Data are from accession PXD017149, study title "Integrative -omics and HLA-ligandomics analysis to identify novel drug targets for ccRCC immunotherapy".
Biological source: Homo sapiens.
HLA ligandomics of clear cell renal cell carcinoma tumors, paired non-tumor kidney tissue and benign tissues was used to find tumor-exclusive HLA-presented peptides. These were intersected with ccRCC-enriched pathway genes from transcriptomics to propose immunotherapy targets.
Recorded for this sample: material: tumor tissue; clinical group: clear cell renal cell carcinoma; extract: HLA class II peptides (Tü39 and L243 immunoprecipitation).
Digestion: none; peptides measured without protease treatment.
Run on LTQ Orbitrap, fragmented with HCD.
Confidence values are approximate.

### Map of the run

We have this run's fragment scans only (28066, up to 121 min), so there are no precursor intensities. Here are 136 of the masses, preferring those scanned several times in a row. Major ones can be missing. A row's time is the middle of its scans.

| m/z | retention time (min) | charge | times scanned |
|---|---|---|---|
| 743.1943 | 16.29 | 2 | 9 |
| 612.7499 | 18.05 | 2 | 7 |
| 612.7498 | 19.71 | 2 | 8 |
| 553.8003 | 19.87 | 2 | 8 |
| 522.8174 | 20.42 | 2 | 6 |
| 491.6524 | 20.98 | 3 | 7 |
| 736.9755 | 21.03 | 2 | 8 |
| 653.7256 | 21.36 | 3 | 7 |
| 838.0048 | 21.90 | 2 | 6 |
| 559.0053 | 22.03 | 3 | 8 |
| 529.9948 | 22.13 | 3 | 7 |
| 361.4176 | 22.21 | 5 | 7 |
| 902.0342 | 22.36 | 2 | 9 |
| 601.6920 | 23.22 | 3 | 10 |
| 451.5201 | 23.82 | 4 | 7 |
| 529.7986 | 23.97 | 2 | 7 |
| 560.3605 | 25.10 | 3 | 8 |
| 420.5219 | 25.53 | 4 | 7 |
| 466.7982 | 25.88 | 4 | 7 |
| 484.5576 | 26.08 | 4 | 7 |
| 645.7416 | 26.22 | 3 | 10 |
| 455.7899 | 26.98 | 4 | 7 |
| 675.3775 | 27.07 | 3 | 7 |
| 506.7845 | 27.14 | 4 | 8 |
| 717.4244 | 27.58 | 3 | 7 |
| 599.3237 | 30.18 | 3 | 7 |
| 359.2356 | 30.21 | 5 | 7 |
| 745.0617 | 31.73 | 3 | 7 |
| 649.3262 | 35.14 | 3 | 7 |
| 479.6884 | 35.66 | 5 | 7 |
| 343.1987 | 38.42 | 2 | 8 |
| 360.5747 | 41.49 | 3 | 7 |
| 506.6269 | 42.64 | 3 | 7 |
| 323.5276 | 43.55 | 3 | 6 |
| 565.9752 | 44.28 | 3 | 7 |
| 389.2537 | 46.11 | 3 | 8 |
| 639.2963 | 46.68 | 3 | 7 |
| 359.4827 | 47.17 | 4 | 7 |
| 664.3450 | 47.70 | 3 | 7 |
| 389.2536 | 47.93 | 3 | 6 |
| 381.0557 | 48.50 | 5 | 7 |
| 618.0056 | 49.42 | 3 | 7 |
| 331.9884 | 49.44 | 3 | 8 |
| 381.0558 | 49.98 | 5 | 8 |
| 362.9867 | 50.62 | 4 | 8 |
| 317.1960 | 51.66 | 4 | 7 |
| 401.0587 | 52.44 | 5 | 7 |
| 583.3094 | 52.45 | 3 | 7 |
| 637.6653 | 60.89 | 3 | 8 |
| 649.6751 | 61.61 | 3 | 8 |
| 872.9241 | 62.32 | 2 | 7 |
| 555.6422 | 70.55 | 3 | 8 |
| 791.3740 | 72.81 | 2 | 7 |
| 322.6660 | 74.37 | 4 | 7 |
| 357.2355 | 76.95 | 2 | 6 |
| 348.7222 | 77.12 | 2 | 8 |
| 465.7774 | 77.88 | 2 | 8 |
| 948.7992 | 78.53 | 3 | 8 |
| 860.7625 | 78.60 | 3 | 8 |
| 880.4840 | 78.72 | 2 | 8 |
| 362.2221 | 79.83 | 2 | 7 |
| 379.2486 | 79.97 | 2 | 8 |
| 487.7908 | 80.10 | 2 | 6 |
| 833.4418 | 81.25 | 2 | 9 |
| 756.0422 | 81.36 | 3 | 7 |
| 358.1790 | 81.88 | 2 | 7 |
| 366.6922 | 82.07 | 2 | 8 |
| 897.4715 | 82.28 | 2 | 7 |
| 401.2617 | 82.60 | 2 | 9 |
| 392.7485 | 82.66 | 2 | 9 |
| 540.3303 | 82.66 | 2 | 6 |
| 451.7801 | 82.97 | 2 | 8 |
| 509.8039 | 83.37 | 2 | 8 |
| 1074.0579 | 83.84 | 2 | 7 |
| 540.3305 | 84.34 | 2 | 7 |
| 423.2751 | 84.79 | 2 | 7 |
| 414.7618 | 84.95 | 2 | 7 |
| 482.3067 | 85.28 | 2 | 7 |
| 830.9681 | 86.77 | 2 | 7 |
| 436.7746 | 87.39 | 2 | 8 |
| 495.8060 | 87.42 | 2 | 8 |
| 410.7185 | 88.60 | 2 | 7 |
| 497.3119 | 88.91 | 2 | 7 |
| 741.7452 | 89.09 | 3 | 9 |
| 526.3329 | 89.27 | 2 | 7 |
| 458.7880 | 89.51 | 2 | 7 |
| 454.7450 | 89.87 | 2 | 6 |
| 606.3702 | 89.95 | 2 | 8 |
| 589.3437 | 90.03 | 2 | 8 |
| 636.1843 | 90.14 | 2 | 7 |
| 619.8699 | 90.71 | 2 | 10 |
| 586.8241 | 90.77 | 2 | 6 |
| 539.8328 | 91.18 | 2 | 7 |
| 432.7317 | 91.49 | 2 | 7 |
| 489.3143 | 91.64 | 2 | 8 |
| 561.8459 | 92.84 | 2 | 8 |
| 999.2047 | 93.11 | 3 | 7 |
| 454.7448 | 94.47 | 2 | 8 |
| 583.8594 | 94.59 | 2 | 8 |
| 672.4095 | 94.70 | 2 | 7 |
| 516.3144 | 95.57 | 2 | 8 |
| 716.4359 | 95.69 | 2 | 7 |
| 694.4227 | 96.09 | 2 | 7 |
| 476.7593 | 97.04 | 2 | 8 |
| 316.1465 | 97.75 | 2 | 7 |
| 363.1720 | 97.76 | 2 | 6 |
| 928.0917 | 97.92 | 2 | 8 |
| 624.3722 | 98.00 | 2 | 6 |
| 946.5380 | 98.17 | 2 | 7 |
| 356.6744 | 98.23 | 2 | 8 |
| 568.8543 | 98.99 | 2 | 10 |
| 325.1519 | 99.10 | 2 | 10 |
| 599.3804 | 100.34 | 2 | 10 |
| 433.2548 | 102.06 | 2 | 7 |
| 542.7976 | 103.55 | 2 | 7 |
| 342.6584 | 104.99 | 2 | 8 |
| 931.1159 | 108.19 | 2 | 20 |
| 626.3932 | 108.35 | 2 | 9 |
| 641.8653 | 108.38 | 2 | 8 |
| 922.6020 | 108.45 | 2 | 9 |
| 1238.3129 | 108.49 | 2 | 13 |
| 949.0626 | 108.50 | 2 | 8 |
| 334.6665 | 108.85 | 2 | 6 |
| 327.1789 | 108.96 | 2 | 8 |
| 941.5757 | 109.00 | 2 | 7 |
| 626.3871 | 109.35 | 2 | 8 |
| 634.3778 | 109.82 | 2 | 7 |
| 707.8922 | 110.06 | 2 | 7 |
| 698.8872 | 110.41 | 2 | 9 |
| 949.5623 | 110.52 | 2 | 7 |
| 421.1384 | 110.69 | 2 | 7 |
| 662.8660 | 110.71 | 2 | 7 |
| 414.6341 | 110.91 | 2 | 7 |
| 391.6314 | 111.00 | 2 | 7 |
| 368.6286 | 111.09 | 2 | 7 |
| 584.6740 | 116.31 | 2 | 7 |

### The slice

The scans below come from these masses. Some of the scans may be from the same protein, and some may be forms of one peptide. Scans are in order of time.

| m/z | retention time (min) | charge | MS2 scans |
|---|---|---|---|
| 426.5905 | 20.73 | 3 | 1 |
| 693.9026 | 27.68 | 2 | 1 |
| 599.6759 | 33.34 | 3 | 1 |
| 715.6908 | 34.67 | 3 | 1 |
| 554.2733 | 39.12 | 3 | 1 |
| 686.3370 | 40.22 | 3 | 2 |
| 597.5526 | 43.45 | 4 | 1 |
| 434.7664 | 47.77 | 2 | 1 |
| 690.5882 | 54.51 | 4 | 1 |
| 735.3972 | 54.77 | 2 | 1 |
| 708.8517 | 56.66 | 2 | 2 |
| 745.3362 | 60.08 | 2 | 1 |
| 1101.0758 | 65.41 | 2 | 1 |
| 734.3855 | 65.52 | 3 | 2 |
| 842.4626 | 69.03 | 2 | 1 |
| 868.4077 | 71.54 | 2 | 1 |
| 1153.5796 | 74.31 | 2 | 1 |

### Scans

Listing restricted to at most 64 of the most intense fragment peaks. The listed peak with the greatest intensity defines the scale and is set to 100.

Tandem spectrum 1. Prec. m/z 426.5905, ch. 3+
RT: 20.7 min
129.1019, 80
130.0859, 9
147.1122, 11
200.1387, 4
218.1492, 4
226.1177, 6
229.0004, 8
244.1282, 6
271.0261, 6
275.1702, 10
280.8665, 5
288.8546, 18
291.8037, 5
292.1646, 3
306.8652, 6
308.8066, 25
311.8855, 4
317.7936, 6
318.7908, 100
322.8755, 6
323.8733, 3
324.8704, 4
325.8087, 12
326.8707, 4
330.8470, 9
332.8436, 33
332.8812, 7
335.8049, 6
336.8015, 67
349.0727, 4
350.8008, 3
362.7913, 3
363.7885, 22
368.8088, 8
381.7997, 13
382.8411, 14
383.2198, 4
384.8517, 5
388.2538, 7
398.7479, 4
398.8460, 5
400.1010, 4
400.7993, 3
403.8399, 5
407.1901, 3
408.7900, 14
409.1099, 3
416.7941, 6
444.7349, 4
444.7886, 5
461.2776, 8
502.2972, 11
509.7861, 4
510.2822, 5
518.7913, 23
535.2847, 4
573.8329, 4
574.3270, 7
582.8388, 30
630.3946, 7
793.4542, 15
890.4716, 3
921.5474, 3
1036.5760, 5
Ion assignments: y1 147.1122 | y2 218.1492 | y3 275.1702 | y4 388.2538 | y5 502.2972 | y6 630.3946 | y7 793.4542 | y8 921.5474 | y8²⁺ 461.2776 | y9 1036.5760 | y9²⁺ 518.7913 | y10²⁺ 582.8388 | y1-H2O 129.1019 | y1-NH3 130.0859 | y2-H2O 200.1387 | y9-H2O²⁺ 509.7861 | y9-NH3²⁺ 510.2822 | y10-H2O²⁺ 573.8329 | y10-NH3²⁺ 574.3270 | internal DKY 407.1901 | internal KDKY 535.2847
First choice: LKDKYKNIGAK
Confidence in the match: high
Source protein: 60 kDa heat shock protein, mitochondrial (HSPD1, P10809)

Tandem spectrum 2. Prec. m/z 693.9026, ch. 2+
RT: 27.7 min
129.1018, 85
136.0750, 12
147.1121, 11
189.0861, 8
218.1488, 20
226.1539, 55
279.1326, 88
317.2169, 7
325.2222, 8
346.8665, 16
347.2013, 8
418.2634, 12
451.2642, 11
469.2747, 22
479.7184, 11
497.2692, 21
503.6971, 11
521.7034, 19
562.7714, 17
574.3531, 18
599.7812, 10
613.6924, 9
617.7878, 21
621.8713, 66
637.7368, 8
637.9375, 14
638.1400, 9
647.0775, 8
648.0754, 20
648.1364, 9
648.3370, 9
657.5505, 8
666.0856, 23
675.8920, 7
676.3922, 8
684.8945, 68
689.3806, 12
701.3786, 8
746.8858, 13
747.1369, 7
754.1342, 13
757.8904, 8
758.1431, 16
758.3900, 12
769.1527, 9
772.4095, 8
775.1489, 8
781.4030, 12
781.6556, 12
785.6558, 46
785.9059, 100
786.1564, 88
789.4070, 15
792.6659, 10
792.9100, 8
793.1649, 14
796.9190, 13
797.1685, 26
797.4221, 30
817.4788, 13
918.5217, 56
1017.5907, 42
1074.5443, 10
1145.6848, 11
Ion assignments: y1 147.1121 | y2 218.1488 | y3 317.2169 | y4 418.2634 | y6 574.3531 | y7 689.3806 | y8 817.4788 | y9 918.5217 | y10 1017.5907 | y11 1145.6848 | y12²⁺ 621.8713 | b5 469.2747 | y1-H2O 129.1018 | b5-H2O 451.2642 | prec-H2O²⁺ 684.8945 | internal PKV 325.2222
First choice: GSPKVTKDGVTVAK
Confidence in the match: high
Source protein: 60 kDa heat shock protein, mitochondrial (HSPD1, P10809)

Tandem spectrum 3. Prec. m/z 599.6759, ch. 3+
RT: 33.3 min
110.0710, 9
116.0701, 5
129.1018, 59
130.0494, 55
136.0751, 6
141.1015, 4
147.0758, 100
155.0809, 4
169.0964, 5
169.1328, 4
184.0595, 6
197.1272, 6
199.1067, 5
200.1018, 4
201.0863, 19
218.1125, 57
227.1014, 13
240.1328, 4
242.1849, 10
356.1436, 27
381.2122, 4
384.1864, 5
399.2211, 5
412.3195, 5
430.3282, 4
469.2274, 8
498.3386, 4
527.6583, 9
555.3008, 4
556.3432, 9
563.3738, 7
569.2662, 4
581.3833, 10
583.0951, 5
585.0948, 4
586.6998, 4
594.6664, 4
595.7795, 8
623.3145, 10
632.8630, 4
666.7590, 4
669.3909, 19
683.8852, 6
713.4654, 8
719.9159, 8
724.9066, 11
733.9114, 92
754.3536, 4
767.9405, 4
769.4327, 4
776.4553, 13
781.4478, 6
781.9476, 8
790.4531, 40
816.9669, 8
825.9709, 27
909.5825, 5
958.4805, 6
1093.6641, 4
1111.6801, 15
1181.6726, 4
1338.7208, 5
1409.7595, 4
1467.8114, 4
Ion assignments: y1 147.0758 | y2 218.1125 | b2 242.1849 | b4 498.3386 | b6 713.4654 | b8 909.5825 | b10 1111.6801 | b10²⁺ 556.3432 | b12²⁺ 669.3909 | b13²⁺ 733.9114 | b14²⁺ 790.4531 | b15²⁺ 825.9709 | y1-NH3 130.0494 | y2-H2O 200.1018 | y2-NH3 201.0863 | b10-H2O 1093.6641 | b13-H2O²⁺ 724.9066 | b14-H2O²⁺ 781.4478 | b14-NH3²⁺ 781.9476 | b15-H2O²⁺ 816.9669 | internal PV-CO 169.1328 | internal PV 197.1272 | internal TP 199.1067 | internal PE 227.1014 | internal PEE 356.1436 | internal PVTT 399.2211 | internal PEEI 469.2274
First choice: LKKQSKPVTTPEEIAQ
Confidence in the match: high
Source protein: 60 kDa heat shock protein, mitochondrial (HSPD1, P10809)

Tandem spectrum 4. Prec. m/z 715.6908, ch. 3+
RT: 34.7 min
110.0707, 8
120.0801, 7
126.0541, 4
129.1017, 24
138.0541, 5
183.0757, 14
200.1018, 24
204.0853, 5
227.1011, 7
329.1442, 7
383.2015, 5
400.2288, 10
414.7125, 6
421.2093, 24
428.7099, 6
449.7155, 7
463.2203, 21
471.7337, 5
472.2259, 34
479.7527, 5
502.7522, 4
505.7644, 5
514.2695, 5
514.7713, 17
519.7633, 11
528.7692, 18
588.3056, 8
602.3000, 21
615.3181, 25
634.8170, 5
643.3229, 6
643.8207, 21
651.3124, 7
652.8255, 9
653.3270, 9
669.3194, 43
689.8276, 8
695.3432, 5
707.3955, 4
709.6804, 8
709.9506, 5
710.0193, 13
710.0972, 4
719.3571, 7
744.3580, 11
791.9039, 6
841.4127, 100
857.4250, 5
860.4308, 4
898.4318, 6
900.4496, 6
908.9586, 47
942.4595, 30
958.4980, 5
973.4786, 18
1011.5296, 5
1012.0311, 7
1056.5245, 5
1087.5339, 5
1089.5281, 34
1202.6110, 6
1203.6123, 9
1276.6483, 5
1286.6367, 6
Ion assignments: y4 400.2288 | y5 514.2695 | y6 615.3181 | y7 744.3580 | y8 841.4127 | y8²⁺ 421.2093 | y9 942.4595 | y9²⁺ 471.7337 | y10 1089.5281 | y11 1202.6110 | y14²⁺ 791.9039 | y15²⁺ 860.4308 | y16²⁺ 908.9586 | y17²⁺ 973.4786 | b2 200.1018 | b3 329.1442 | b6 719.3571 | b7²⁺ 428.7099 | b8²⁺ 472.2259 | b9 1056.5245 | b9²⁺ 528.7692 | b10²⁺ 602.3000 | b11²⁺ 652.8255 | y4-NH3 383.2015 | y16-NH3²⁺ 900.4496 | b2-NH3 183.0757 | b8-H2O²⁺ 463.2203 | b9-H2O²⁺ 519.7633 | b11-H2O 1286.6367 | b11-H2O²⁺ 643.8207 | prec-H2O³⁺ 709.6804 | internal EP 227.1011 | internal PETNPR 695.3432 | imm. H 110.0707 | imm. F 120.0801 | b11²⁺ M+1 653.3270 | prec-H2O³⁺ M+1 710.0193 | y11 M+1 1203.6123
First choice: AQEPHRHSIFTPETNPRAG
Confidence in the match: high
Source protein: Plasminogen (PLG, P00747)

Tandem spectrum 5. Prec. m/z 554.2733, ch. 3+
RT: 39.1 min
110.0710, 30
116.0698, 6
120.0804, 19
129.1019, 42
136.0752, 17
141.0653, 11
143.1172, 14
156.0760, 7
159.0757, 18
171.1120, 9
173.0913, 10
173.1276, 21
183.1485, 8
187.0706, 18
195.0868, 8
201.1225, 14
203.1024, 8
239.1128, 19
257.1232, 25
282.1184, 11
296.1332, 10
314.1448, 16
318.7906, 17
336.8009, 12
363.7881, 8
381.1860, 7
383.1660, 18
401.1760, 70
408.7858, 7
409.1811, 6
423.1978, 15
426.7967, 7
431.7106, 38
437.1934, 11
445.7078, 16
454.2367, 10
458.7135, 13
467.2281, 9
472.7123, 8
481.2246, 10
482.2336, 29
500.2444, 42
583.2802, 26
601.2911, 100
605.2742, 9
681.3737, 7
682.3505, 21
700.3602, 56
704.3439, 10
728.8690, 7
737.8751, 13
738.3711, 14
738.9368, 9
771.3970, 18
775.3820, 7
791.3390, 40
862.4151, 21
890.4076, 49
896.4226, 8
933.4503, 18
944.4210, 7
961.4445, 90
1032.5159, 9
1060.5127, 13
Ion assignments: y2 257.1232 | y3 314.1448 | y4 401.1760 | y5 500.2444 | y6 601.2911 | y7 700.3602 | y8 771.3970 | y13³⁺ 454.2367 | y14²⁺ 737.8751 | b2 187.0706 | b7 791.3390 | b8 890.4076 | b8²⁺ 445.7078 | b9 961.4445 | b9²⁺ 481.2246 | b10 1060.5127 | y2-H2O 239.1128 | y3-H2O 296.1332 | y4-H2O 383.1660 | y5-H2O 482.2336 | y6-H2O 583.2802 | y7-H2O 682.3505 | y14-H2O²⁺ 728.8690 | b8-NH3²⁺ 437.1934 | b9-NH3 944.4210 | b9-NH3²⁺ 472.7123 | a2 159.0757 | a8 862.4151 | a9 933.4503 | a10 1032.5159 | internal VA-CO 143.1172 | internal VA 171.1120 | internal VT-CO 173.1276 | internal GH 195.0868 | internal VT 201.1225 | internal SGH 282.1184 | internal VSGH 381.1860 | imm. H 110.0710 | imm. Y 136.0752 | y14²⁺ M+1 738.3711
First choice: GENYRGNVAVTVSGHT
Confidence in the match: high
Source protein: Plasminogen (PLG, P00747)

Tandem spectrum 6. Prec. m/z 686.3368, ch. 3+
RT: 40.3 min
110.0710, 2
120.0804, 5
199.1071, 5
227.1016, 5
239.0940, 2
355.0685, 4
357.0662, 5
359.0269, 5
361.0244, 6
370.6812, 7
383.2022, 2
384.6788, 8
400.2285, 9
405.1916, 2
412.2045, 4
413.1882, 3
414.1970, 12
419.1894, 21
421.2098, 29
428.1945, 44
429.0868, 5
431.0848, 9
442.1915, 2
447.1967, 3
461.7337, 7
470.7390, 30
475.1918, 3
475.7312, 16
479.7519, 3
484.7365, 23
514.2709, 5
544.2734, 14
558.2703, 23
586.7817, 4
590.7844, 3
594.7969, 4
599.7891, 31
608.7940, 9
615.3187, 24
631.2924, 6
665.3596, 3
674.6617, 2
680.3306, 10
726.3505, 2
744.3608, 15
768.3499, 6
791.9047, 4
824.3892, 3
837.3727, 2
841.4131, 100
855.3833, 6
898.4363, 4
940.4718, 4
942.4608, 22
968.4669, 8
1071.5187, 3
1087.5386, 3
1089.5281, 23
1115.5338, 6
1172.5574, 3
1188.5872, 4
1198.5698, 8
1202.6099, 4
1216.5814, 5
Relative to scan 4, this peptide measures about 88.06 Da lighter. The peaks in common include scan 4's y6, y7, y8, y8²⁺, y9, y10, y11 and y14²⁺. Moved by the same mass, divided by the ion's charge: scan 4's b6 to 631.2924 (b5 here), b7²⁺ to 384.6788 (b6²⁺ here), b8²⁺ to 428.1945 (b7²⁺ here), b9 to 968.4669 (b8 here), b9²⁺ to 484.7365 (b8²⁺ here).
Ion assignments: y4 400.2285 | y5 514.2709 | y6 615.3187 | y7 744.3608 | y8 841.4131 | y8²⁺ 421.2098 | y9 942.4608 | y10 1089.5281 | y11 1202.6099 | y14²⁺ 791.9047 | b4 475.1918 | b5 631.2924 | b6 768.3499 | b6²⁺ 384.6788 | b7 855.3833 | b7²⁺ 428.1945 | b8 968.4669 | b8²⁺ 484.7365 | b9 1115.5338 | b9²⁺ 558.2703 | b10 1216.5814 | b10²⁺ 608.7940 | y4-NH3 383.2022 | y7-H2O 726.3505 | y8-NH3 824.3892 | y8-H2O²⁺ 412.2045 | y10-H2O 1071.5187 | b7-H2O 837.3727 | b7-H2O²⁺ 419.1894 | b8-H2O²⁺ 475.7312 | b10-H2O 1198.5698 | b10-H2O²⁺ 599.7891 | a4 447.1967 | a8 940.4718 | a9 1087.5386 | a10 1188.5872 | prec-H2O³⁺ 680.3306 | internal TP 199.1071 | internal EP 227.1016 | internal PETN 442.1915 | imm. H 110.0710 | imm. F 120.0804
First choice: [-17.0265]-QEPHRHSIFTPETNPRAG
Confidence in the match: high
Source protein: Plasminogen (PLG, P00747)

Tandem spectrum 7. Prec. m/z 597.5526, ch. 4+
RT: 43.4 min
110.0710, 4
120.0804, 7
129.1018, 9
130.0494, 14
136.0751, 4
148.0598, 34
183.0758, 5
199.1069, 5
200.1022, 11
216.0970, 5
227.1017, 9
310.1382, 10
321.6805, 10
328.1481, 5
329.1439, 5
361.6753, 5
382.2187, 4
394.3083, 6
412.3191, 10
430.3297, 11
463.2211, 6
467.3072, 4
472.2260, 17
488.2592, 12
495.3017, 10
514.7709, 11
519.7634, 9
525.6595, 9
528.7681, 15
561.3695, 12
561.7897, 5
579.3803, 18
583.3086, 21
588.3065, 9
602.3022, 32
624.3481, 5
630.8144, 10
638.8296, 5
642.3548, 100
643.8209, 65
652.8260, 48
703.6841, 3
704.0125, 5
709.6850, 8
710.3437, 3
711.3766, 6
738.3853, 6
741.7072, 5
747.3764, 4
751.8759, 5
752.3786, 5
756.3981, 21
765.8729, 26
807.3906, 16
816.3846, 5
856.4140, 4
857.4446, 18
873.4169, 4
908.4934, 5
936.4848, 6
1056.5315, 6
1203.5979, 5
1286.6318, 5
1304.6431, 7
Against scan 4, the neutral mass is about 242.13 Da heavier. Shared peaks include that scan's b2, b3, b8²⁺, b9, b9²⁺, b10²⁺ and b11²⁺. Moved by the same mass: that scan's y4 to 642.3548 (y6 here), y5 to 756.3981 (y7 here), y6 to 857.4446 (y8 here).
Ion assignments: y1 148.0598 | y6 642.3548 | y6²⁺ 321.6805 | y7 756.3981 | y8 857.4446 | b2 200.1022 | b3 329.1439 | b7 856.4140 | b8²⁺ 472.2260 | b9 1056.5315 | b9²⁺ 528.7681 | b10 1203.5979 | b10²⁺ 602.3022 | b11 1304.6431 | b11²⁺ 652.8260 | b13²⁺ 765.8729 | b15²⁺ 873.4169 | b19³⁺ 709.6850 | b20³⁺ 747.3764 | y1-H2O 130.0494 | y6-H2O 624.3481 | y7-H2O 738.3853 | b2-NH3 183.0758 | b8-H2O²⁺ 463.2211 | b9-H2O²⁺ 519.7634 | b11-H2O 1286.6318 | b11-H2O²⁺ 643.8209 | b14-H2O²⁺ 807.3906 | internal TP 199.1069 | internal TN 216.0970 | internal EP 227.1017 | internal TPE-H2O 310.1382 | internal TPE 328.1481 | internal PRAG 382.2187 | internal PRAGL 495.3017 | imm. H 110.0710 | imm. F 120.0804
First choice: AQEPHRHSIFTPETNPRAGLE
Confidence in the match: high
Source protein: Plasminogen (PLG, P00747)

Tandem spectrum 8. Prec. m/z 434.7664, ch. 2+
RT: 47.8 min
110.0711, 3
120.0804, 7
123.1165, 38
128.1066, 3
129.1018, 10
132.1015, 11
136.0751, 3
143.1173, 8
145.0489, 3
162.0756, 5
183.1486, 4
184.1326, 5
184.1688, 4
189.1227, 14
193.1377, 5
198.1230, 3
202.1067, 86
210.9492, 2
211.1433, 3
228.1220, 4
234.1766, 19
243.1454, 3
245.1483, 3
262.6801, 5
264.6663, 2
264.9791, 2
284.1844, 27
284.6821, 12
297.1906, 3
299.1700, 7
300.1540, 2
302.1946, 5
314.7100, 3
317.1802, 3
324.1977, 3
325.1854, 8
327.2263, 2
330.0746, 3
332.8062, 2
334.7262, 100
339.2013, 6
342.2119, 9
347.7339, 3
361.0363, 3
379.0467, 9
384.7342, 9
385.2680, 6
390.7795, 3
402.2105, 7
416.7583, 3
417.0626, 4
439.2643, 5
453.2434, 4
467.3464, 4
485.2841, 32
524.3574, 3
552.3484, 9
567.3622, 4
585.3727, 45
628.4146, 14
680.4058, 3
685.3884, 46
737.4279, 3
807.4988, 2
Ion assignments: y1 132.1015 | y2 189.1227 | y3 317.1802 | b3 342.2119 | b4 439.2643 | b5 552.3484 | b6 680.4058 | b7 737.4279 | y3-H2O 299.1700 | y3-NH3 300.1540 | b2-NH3 211.1433 | b3-H2O 324.1977 | b3-NH3 325.1854 | a5 524.3574
First choice: KVNPIQGL
Confidence in the match: fairly high
Source protein: Cytochrome c oxidase subunit 4 isoform 1, mitochondrial (COX4I1, P13073)

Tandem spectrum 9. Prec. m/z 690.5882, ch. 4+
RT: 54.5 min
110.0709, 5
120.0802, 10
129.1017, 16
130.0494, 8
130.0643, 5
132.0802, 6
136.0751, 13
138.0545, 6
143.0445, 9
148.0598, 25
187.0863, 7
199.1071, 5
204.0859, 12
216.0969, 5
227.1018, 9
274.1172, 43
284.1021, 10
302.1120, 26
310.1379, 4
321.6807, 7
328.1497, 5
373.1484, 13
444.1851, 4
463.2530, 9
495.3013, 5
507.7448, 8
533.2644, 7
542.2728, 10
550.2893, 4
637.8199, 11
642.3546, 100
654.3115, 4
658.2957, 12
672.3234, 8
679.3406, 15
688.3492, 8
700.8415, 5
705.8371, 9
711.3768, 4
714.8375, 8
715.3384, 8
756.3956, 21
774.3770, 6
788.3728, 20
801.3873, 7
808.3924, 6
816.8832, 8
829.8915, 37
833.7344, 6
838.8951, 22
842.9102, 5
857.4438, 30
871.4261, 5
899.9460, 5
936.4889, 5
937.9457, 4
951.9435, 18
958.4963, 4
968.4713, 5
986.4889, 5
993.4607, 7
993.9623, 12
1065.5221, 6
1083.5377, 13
Against scan 7, this peptide measures about 372.14 Da heavier. The peaks in common include that scan's y1, y6, y6²⁺, y7 and y8. Moved by the same mass, divided by the ion's charge: that scan's b8²⁺ to 658.2957 (b11²⁺ here), b9²⁺ to 714.8375 (b12²⁺ here), b10²⁺ to 788.3728 (b13²⁺ here), b11²⁺ to 838.8951 (b14²⁺ here), b13²⁺ to 951.9435 (b16²⁺ here).
Ion assignments: y1 148.0598 | y6 642.3546 | y6²⁺ 321.6807 | y7 756.3956 | y8 857.4438 | y9 986.4889 | y10 1083.5377 | y10²⁺ 542.2728 | b2 302.1120 | b3 373.1484 | b4 444.1851 | b11²⁺ 658.2957 | b12²⁺ 714.8375 | b13²⁺ 788.3728 | b14²⁺ 838.8951 | b16²⁺ 951.9435 | b22³⁺ 833.7344 | b23³⁺ 871.4261 | y1-H2O 130.0494 | y9-H2O 968.4713 | y10-H2O 1065.5221 | y10-H2O²⁺ 533.2644 | b2-H2O 284.1021 | b12-H2O²⁺ 705.8371 | b14-H2O²⁺ 829.8915 | b17-H2O²⁺ 993.4607 | b17-NH3²⁺ 993.9623 | a2 274.1172 | internal TP 199.1071 | internal TN 216.0969 | internal EP 227.1018 | internal TPE-H2O 310.1379 | internal TPE 328.1497 | internal PRAGL 495.3013 | imm. H 110.0709 | imm. F 120.0802 | b12²⁺ M+1 715.3384
First choice: DWAAQEPHRHSIFTPETNPRAGLE
Confidence in the match: high
Source protein: Plasminogen (PLG, P00747)

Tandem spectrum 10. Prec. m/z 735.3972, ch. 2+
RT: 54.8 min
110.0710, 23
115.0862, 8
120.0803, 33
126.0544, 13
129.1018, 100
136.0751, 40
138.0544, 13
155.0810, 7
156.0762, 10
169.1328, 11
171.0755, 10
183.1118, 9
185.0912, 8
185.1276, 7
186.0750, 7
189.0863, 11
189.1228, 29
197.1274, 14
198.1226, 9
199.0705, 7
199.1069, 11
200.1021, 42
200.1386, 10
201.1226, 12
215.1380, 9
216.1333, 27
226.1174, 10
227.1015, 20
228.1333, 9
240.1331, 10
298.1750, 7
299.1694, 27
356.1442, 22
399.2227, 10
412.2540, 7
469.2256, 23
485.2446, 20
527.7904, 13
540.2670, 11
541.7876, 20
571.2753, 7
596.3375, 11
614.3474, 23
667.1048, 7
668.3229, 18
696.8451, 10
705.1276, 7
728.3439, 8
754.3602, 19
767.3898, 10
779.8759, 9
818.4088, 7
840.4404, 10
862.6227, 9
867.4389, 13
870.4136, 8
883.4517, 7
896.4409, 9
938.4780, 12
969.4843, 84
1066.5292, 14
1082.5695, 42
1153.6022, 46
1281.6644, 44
Ion assignments: y2 189.1228 | b2 216.1333 | b4 412.2540 | b6 614.3474 | b8 840.4404 | b9 969.4843 | b9²⁺ 485.2446 | b10 1082.5695 | b10²⁺ 541.7876 | b11 1153.6022 | b12 1281.6644 | y3-H2O 299.1694 | b2-H2O 198.1226 | b2-NH3 199.1069 | b6-H2O 596.3375 | internal PVT 298.1750 | internal PEE 356.1442 | internal PVTT 399.2227 | internal PEEI 469.2256 | internal PEEIA 540.2670 | internal PEEIAQ 668.3229
First choice: SKPVTTPEEIAQVA
Confidence in the match: high
Source protein: 60 kDa heat shock protein, mitochondrial (HSPD1, P10809)

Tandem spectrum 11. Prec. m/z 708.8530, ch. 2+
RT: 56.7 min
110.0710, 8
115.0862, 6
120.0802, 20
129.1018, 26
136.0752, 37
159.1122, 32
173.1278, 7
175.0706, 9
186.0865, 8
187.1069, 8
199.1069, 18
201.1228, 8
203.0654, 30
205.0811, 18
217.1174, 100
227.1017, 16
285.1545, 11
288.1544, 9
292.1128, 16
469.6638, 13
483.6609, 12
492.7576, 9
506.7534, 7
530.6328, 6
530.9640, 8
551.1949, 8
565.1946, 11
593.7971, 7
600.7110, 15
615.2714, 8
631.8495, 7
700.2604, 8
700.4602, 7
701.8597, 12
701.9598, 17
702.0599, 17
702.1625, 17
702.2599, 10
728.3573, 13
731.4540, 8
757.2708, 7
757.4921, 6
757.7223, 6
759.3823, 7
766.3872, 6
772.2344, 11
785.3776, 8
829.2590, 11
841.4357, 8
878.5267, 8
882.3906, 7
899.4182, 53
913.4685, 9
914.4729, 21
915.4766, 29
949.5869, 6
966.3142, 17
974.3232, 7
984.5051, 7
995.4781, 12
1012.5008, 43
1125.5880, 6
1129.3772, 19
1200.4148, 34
Ion assignments: y2 205.0811 | y3 292.1128 | b2 186.0865 | b6 615.2714 | b7 728.3573 | b8 785.3776 | b9 899.4182 | b10 1012.5008 | b10²⁺ 506.7534 | b11 1125.5880 | b9-NH3 882.3906 | b10-NH3 995.4781 | a10 984.5051 | internal IGN 285.1545
First choice: ANGDKEIGNIISDA
Confidence in the match: high
Source protein: 60 kDa heat shock protein, mitochondrial (HSPD1, P10809)

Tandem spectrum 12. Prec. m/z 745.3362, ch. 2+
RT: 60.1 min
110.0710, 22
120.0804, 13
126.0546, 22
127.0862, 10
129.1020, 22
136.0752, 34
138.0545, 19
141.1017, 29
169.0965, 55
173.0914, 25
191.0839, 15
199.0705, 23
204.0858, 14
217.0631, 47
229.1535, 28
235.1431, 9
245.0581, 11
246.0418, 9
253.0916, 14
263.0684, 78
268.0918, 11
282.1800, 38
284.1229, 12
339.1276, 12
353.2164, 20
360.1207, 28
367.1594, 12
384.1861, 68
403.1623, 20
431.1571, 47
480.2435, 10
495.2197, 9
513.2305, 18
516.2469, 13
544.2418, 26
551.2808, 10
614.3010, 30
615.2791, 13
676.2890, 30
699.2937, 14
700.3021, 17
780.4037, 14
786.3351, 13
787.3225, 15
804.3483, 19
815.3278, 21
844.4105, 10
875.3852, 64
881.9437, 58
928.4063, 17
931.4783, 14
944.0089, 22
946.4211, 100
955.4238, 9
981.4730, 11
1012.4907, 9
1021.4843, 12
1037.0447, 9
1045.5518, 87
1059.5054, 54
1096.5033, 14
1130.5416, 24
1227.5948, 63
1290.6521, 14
Ion assignments: y3 384.1861 | y4 513.2305 | y5 676.2890 | y6 804.3483 | y7 875.3852 | y8 946.4211 | y9 1059.5054 | y10 1130.5416 | y11 1227.5948 | y11²⁺ 614.3010 | b2 263.0684 | b3 360.1207 | b4 431.1571 | b5 544.2418 | b6 615.2791 | y4-H2O 495.2197 | y6-H2O 786.3351 | y6-NH3 787.3225 | y8-H2O 928.4063 | b2-CH4SO 199.0705 | b2-H2O 245.0581 | b4-CH4SO 367.1594 | b5-CH4SO 480.2435 | b6-CH4SO 551.2808 | a4 403.1623 | a5 516.2469 | internal PA-CO 141.1017 | internal PA 169.0965 | internal HD 253.0916 | internal PAL 282.1800 | internal DPA 284.1229 | internal PALA 353.2164 | imm. H 110.0710 | imm. Y 136.0752
First choice: M[+15.9949]DPALAAQYEHDL
Confidence in the match: high
Source protein: GTP-binding nuclear protein Ran (RAN, P62826)

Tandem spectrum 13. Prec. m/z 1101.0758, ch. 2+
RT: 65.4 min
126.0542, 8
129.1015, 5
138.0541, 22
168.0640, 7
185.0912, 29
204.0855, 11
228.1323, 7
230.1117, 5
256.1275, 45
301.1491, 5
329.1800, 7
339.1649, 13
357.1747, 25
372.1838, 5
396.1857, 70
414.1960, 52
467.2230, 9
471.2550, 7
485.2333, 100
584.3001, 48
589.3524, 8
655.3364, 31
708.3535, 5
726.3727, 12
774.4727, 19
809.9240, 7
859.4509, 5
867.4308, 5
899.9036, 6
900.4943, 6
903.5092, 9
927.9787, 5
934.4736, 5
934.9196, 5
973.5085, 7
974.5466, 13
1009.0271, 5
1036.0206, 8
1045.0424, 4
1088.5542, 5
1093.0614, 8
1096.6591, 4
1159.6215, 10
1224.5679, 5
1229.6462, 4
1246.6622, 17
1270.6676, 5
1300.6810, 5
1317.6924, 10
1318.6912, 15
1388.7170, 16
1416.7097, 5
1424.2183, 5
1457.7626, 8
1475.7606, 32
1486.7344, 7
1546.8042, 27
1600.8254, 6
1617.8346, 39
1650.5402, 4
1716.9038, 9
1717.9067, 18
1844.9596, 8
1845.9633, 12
Ion assignments: y5 589.3524 | y7 774.4727 | y8 903.5092 | y9 974.5466 | y11 1159.6215 | y12 1246.6622 | y13 1317.6924 | y15 1475.7606 | y16 1546.8042 | y17 1617.8346 | y18 1716.9038 | y20 1844.9596 | y21²⁺ 973.5085 | y22²⁺ 1009.0271 | b2 185.0912 | b3 256.1275 | b4 357.1747 | b5 414.1960 | b6 485.2333 | b7 584.3001 | b8 655.3364 | b9 726.3727 | y15-H2O 1457.7626 | b4-H2O 339.1649 | b5-H2O 396.1857 | b6-H2O 467.2230 | a3 228.1323 | a4 329.1800 | internal ATG 230.1117 | internal AATG 301.1491 | y13 M+1 1318.6912 | y18 M+1 1717.9067 | y20 M+1 1845.9633
First choice: [+42.0106]-AAATGAVAASAASGQAEGKKITDL
Confidence in the match: high
Source protein: SAFB-like transcription modulator (SLTM, Q9NWH9)

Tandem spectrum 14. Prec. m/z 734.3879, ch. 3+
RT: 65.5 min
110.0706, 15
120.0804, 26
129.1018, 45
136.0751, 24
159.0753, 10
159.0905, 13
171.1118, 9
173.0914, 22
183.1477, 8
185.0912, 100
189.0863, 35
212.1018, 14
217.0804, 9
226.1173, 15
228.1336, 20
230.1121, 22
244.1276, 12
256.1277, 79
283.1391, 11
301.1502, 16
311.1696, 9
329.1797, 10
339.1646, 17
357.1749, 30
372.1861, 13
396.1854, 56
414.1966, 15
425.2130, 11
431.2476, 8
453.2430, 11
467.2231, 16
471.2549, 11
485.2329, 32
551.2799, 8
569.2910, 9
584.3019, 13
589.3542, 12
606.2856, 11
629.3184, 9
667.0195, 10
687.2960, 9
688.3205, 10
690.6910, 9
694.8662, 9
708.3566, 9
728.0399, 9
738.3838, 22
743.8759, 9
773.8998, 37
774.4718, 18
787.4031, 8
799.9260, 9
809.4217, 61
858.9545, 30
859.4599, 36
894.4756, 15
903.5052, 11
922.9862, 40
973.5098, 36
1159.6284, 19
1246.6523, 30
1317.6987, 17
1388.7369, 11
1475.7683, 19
The same neutral mass as scan 13, at another charge and at about the same time. The peaks in common include that scan's y5, y7, y8, y11, y12, y13, y15 and y21²⁺.
Ion assignments: y5 589.3542 | y7 774.4718 | y8 903.5052 | y11 1159.6284 | y12 1246.6523 | y13 1317.6987 | y14 1388.7369 | y14²⁺ 694.8662 | y15 1475.7683 | y15²⁺ 738.3838 | y16²⁺ 773.8998 | y17²⁺ 809.4217 | y18²⁺ 858.9545 | y19²⁺ 894.4756 | y20²⁺ 922.9862 | y21²⁺ 973.5098 | b2 185.0912 | b3 256.1277 | b4 357.1749 | b5 414.1966 | b6 485.2329 | b7 584.3019 | b4-H2O 339.1646 | b5-H2O 396.1854 | b6-H2O 467.2231 | b9-H2O 708.3566 | a3 228.1336 | a4 329.1797 | internal TG 159.0753 | internal AV 171.1118 | internal AT 173.0914 | internal TD-CO 189.0863 | internal ATG-H2O 212.1018 | internal TD 217.0804 | internal AAT-H2O 226.1173 | internal ATG 230.1121 | internal AAT 244.1276 | internal AATG 301.1502 | y18²⁺ M+1 859.4599
First choice: [+42.0106]-AAATGAVAASAASGQAEGKKITDL
Confidence in the match: high
Source protein: SAFB-like transcription modulator (SLTM, Q9NWH9)

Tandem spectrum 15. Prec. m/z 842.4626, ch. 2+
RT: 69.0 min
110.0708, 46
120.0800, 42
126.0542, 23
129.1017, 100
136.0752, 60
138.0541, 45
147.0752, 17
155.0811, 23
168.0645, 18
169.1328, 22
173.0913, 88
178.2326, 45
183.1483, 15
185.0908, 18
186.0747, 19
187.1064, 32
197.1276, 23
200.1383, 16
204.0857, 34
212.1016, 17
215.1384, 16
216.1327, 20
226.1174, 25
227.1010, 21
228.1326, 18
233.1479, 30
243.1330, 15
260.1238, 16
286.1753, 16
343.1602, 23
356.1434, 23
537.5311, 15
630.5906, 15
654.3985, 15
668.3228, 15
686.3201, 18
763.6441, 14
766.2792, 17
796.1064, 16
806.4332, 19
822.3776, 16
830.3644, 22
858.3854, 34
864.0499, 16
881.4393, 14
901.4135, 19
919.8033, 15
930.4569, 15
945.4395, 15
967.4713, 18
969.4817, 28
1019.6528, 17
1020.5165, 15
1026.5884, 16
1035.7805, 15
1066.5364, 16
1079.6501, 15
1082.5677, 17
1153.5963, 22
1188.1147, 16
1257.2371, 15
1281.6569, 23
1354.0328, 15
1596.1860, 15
Relative to scan 10, the neutral mass is about 214.13 Da heavier. The peaks in common include that scan's b2, b9, b10, b11 and b12.
Ion assignments: y2 233.1479 | b2 216.1327 | b9 969.4817 | b10 1082.5677 | b11 1153.5963 | b12 1281.6569 | y2-H2O 215.1384 | y3-H2O 286.1753
First choice: SKPVTTPEEIAQVATI
Confidence in the match: fairly high
Source protein: 60 kDa heat shock protein, mitochondrial (HSPD1, P10809)

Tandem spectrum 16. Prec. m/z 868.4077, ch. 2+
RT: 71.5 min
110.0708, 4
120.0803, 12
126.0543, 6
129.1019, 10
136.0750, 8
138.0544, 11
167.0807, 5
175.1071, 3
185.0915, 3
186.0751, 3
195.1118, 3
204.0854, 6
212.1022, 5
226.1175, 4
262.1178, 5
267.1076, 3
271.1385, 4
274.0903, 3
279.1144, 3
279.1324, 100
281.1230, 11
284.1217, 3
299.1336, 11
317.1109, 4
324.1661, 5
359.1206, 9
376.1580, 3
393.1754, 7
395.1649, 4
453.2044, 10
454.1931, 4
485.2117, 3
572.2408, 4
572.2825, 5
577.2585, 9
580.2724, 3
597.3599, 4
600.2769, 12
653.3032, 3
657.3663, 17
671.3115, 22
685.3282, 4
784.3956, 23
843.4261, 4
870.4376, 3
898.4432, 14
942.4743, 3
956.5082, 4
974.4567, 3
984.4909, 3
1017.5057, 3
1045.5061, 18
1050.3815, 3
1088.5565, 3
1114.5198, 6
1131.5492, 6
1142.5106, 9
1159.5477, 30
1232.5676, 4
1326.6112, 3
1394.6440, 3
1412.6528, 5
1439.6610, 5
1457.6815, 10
Ion assignments: y2 279.1324 | y3 393.1754 | y5 577.2585 | y12 1412.6528 | b3 324.1661 | b4 453.2044 | b5 600.2769 | b6 671.3115 | b7 784.3956 | b8 898.4432 | b9 1045.5061 | b10 1159.5477 | b10²⁺ 580.2724 | b13 1457.6815 | y12-H2O 1394.6440 | b6-H2O 653.3032 | b10-NH3 1142.5106 | b12-NH3 1326.6112 | b13-H2O 1439.6610 | a5 572.2825 | a8 870.4376 | a9 1017.5057 | a10 1131.5492 | internal PS-H2O 167.0807 | internal PS 185.0915 | internal NP 212.1022 | internal NF 262.1178 | internal HE 267.1076 | internal NPS-H2O 281.1230 | internal NPS 299.1336 | internal NFN 376.1580 | internal HEFA 485.2117 | imm. H 110.0708 | imm. F 120.0803 | imm. Y 136.0750
First choice: VSHEFALNFNPSNPY
Confidence in the match: high
Source protein: Copine-1 (CPNE1, Q99829)

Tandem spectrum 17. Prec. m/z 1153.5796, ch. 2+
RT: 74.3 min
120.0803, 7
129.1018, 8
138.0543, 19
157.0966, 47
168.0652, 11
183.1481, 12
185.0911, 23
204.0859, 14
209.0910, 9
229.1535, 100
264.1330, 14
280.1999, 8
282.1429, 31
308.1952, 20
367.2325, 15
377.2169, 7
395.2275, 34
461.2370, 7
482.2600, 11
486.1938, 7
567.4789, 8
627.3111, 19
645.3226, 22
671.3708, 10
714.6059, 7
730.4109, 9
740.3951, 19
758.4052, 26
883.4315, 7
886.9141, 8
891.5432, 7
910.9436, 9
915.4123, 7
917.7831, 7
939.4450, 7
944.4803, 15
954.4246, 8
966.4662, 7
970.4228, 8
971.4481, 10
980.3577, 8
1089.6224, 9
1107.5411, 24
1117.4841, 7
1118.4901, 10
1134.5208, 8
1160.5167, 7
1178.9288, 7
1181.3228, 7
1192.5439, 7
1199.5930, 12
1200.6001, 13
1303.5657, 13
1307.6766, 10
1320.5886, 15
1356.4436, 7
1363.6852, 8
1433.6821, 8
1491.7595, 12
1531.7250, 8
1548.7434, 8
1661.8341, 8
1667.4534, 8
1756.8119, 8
Ion assignments: y2 229.1535 | y10 1199.5930 | y12 1548.7434 | y13 1661.8341 | b2 185.0911 | b3 282.1429 | b4 395.2275 | b5 482.2600 | b6 645.3226 | b7 758.4052 | b8 944.4803 | b9 1107.5411 | b11 1363.6852 | b12 1491.7595 | b15²⁺ 910.9436 | y12-NH3 1531.7250 | b3-H2O 264.1330 | b4-H2O 377.2169 | b6-H2O 627.3111 | b7-H2O 740.3951 | b16-NH3²⁺ 966.4662 | a2 157.0966 | a4 367.2325 | a7 730.4109 | internal PPI 308.1952 | internal PISY 461.2370 | internal NNQE 486.1938 | internal PPISYI 671.3708 | y10 M+1 1200.6001
First choice: SPPISYIWYKQQTNNQEPI
Confidence in the match: high
Source protein: V-set and immunoglobulin domain-containing protein 4 (VSIG4, Q9Y279)

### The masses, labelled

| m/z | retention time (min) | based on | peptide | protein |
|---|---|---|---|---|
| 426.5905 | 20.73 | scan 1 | LKDKYKNIGAK | HSPD1 |
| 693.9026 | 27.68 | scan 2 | GSPKVTKDGVTVAK | HSPD1 |
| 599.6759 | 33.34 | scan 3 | LKKQSKPVTTPEEIAQ | HSPD1 |
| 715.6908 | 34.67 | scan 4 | AQEPHRHSIFTPETNPRAG | PLG |
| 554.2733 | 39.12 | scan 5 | GENYRGNVAVTVSGHT | PLG |
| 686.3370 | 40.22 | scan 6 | [-17.0265]-QEPHRHSIFTPETNPRAG | PLG |
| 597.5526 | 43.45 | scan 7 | AQEPHRHSIFTPETNPRAGLE | PLG |
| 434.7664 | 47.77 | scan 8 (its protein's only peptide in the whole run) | KVNPIQGL | COX4I1 (rests on one peptide) |
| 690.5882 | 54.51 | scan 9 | DWAAQEPHRHSIFTPETNPRAGLE | PLG |
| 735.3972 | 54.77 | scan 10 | SKPVTTPEEIAQVA | HSPD1 |
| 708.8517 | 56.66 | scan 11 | ANGDKEIGNIISDA | HSPD1 |
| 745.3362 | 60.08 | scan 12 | M[+15.9949]DPALAAQYEHDL | RAN |
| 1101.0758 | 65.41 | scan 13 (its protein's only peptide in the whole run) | [+42.0106]-AAATGAVAASAASGQAEGKKITDL | SLTM (rests on one peptide) |
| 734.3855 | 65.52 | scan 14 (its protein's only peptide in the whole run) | [+42.0106]-AAATGAVAASAASGQAEGKKITDL | SLTM (rests on one peptide) |
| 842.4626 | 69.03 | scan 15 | SKPVTTPEEIAQVATI | HSPD1 |
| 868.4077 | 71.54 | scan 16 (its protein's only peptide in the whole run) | VSHEFALNFNPSNPY | CPNE1 (rests on one peptide) |
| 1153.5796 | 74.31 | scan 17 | SPPISYIWYKQQTNNQEPI | VSIG4 |

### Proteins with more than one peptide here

- Scans 1, 2, 3, 10, 11 and 15: 6 peptides of 60 kDa heat shock protein, mitochondrial (HSPD1, P10809). These scans cover residues 69-82, 86-96, 155-174 and 176-189 of its 573 residues.
- Scans 4, 5, 6, 7 and 9: 5 peptides of Plasminogen (PLG, P00747). These scans cover residues 280-295 and 504-527 of its 810 residues.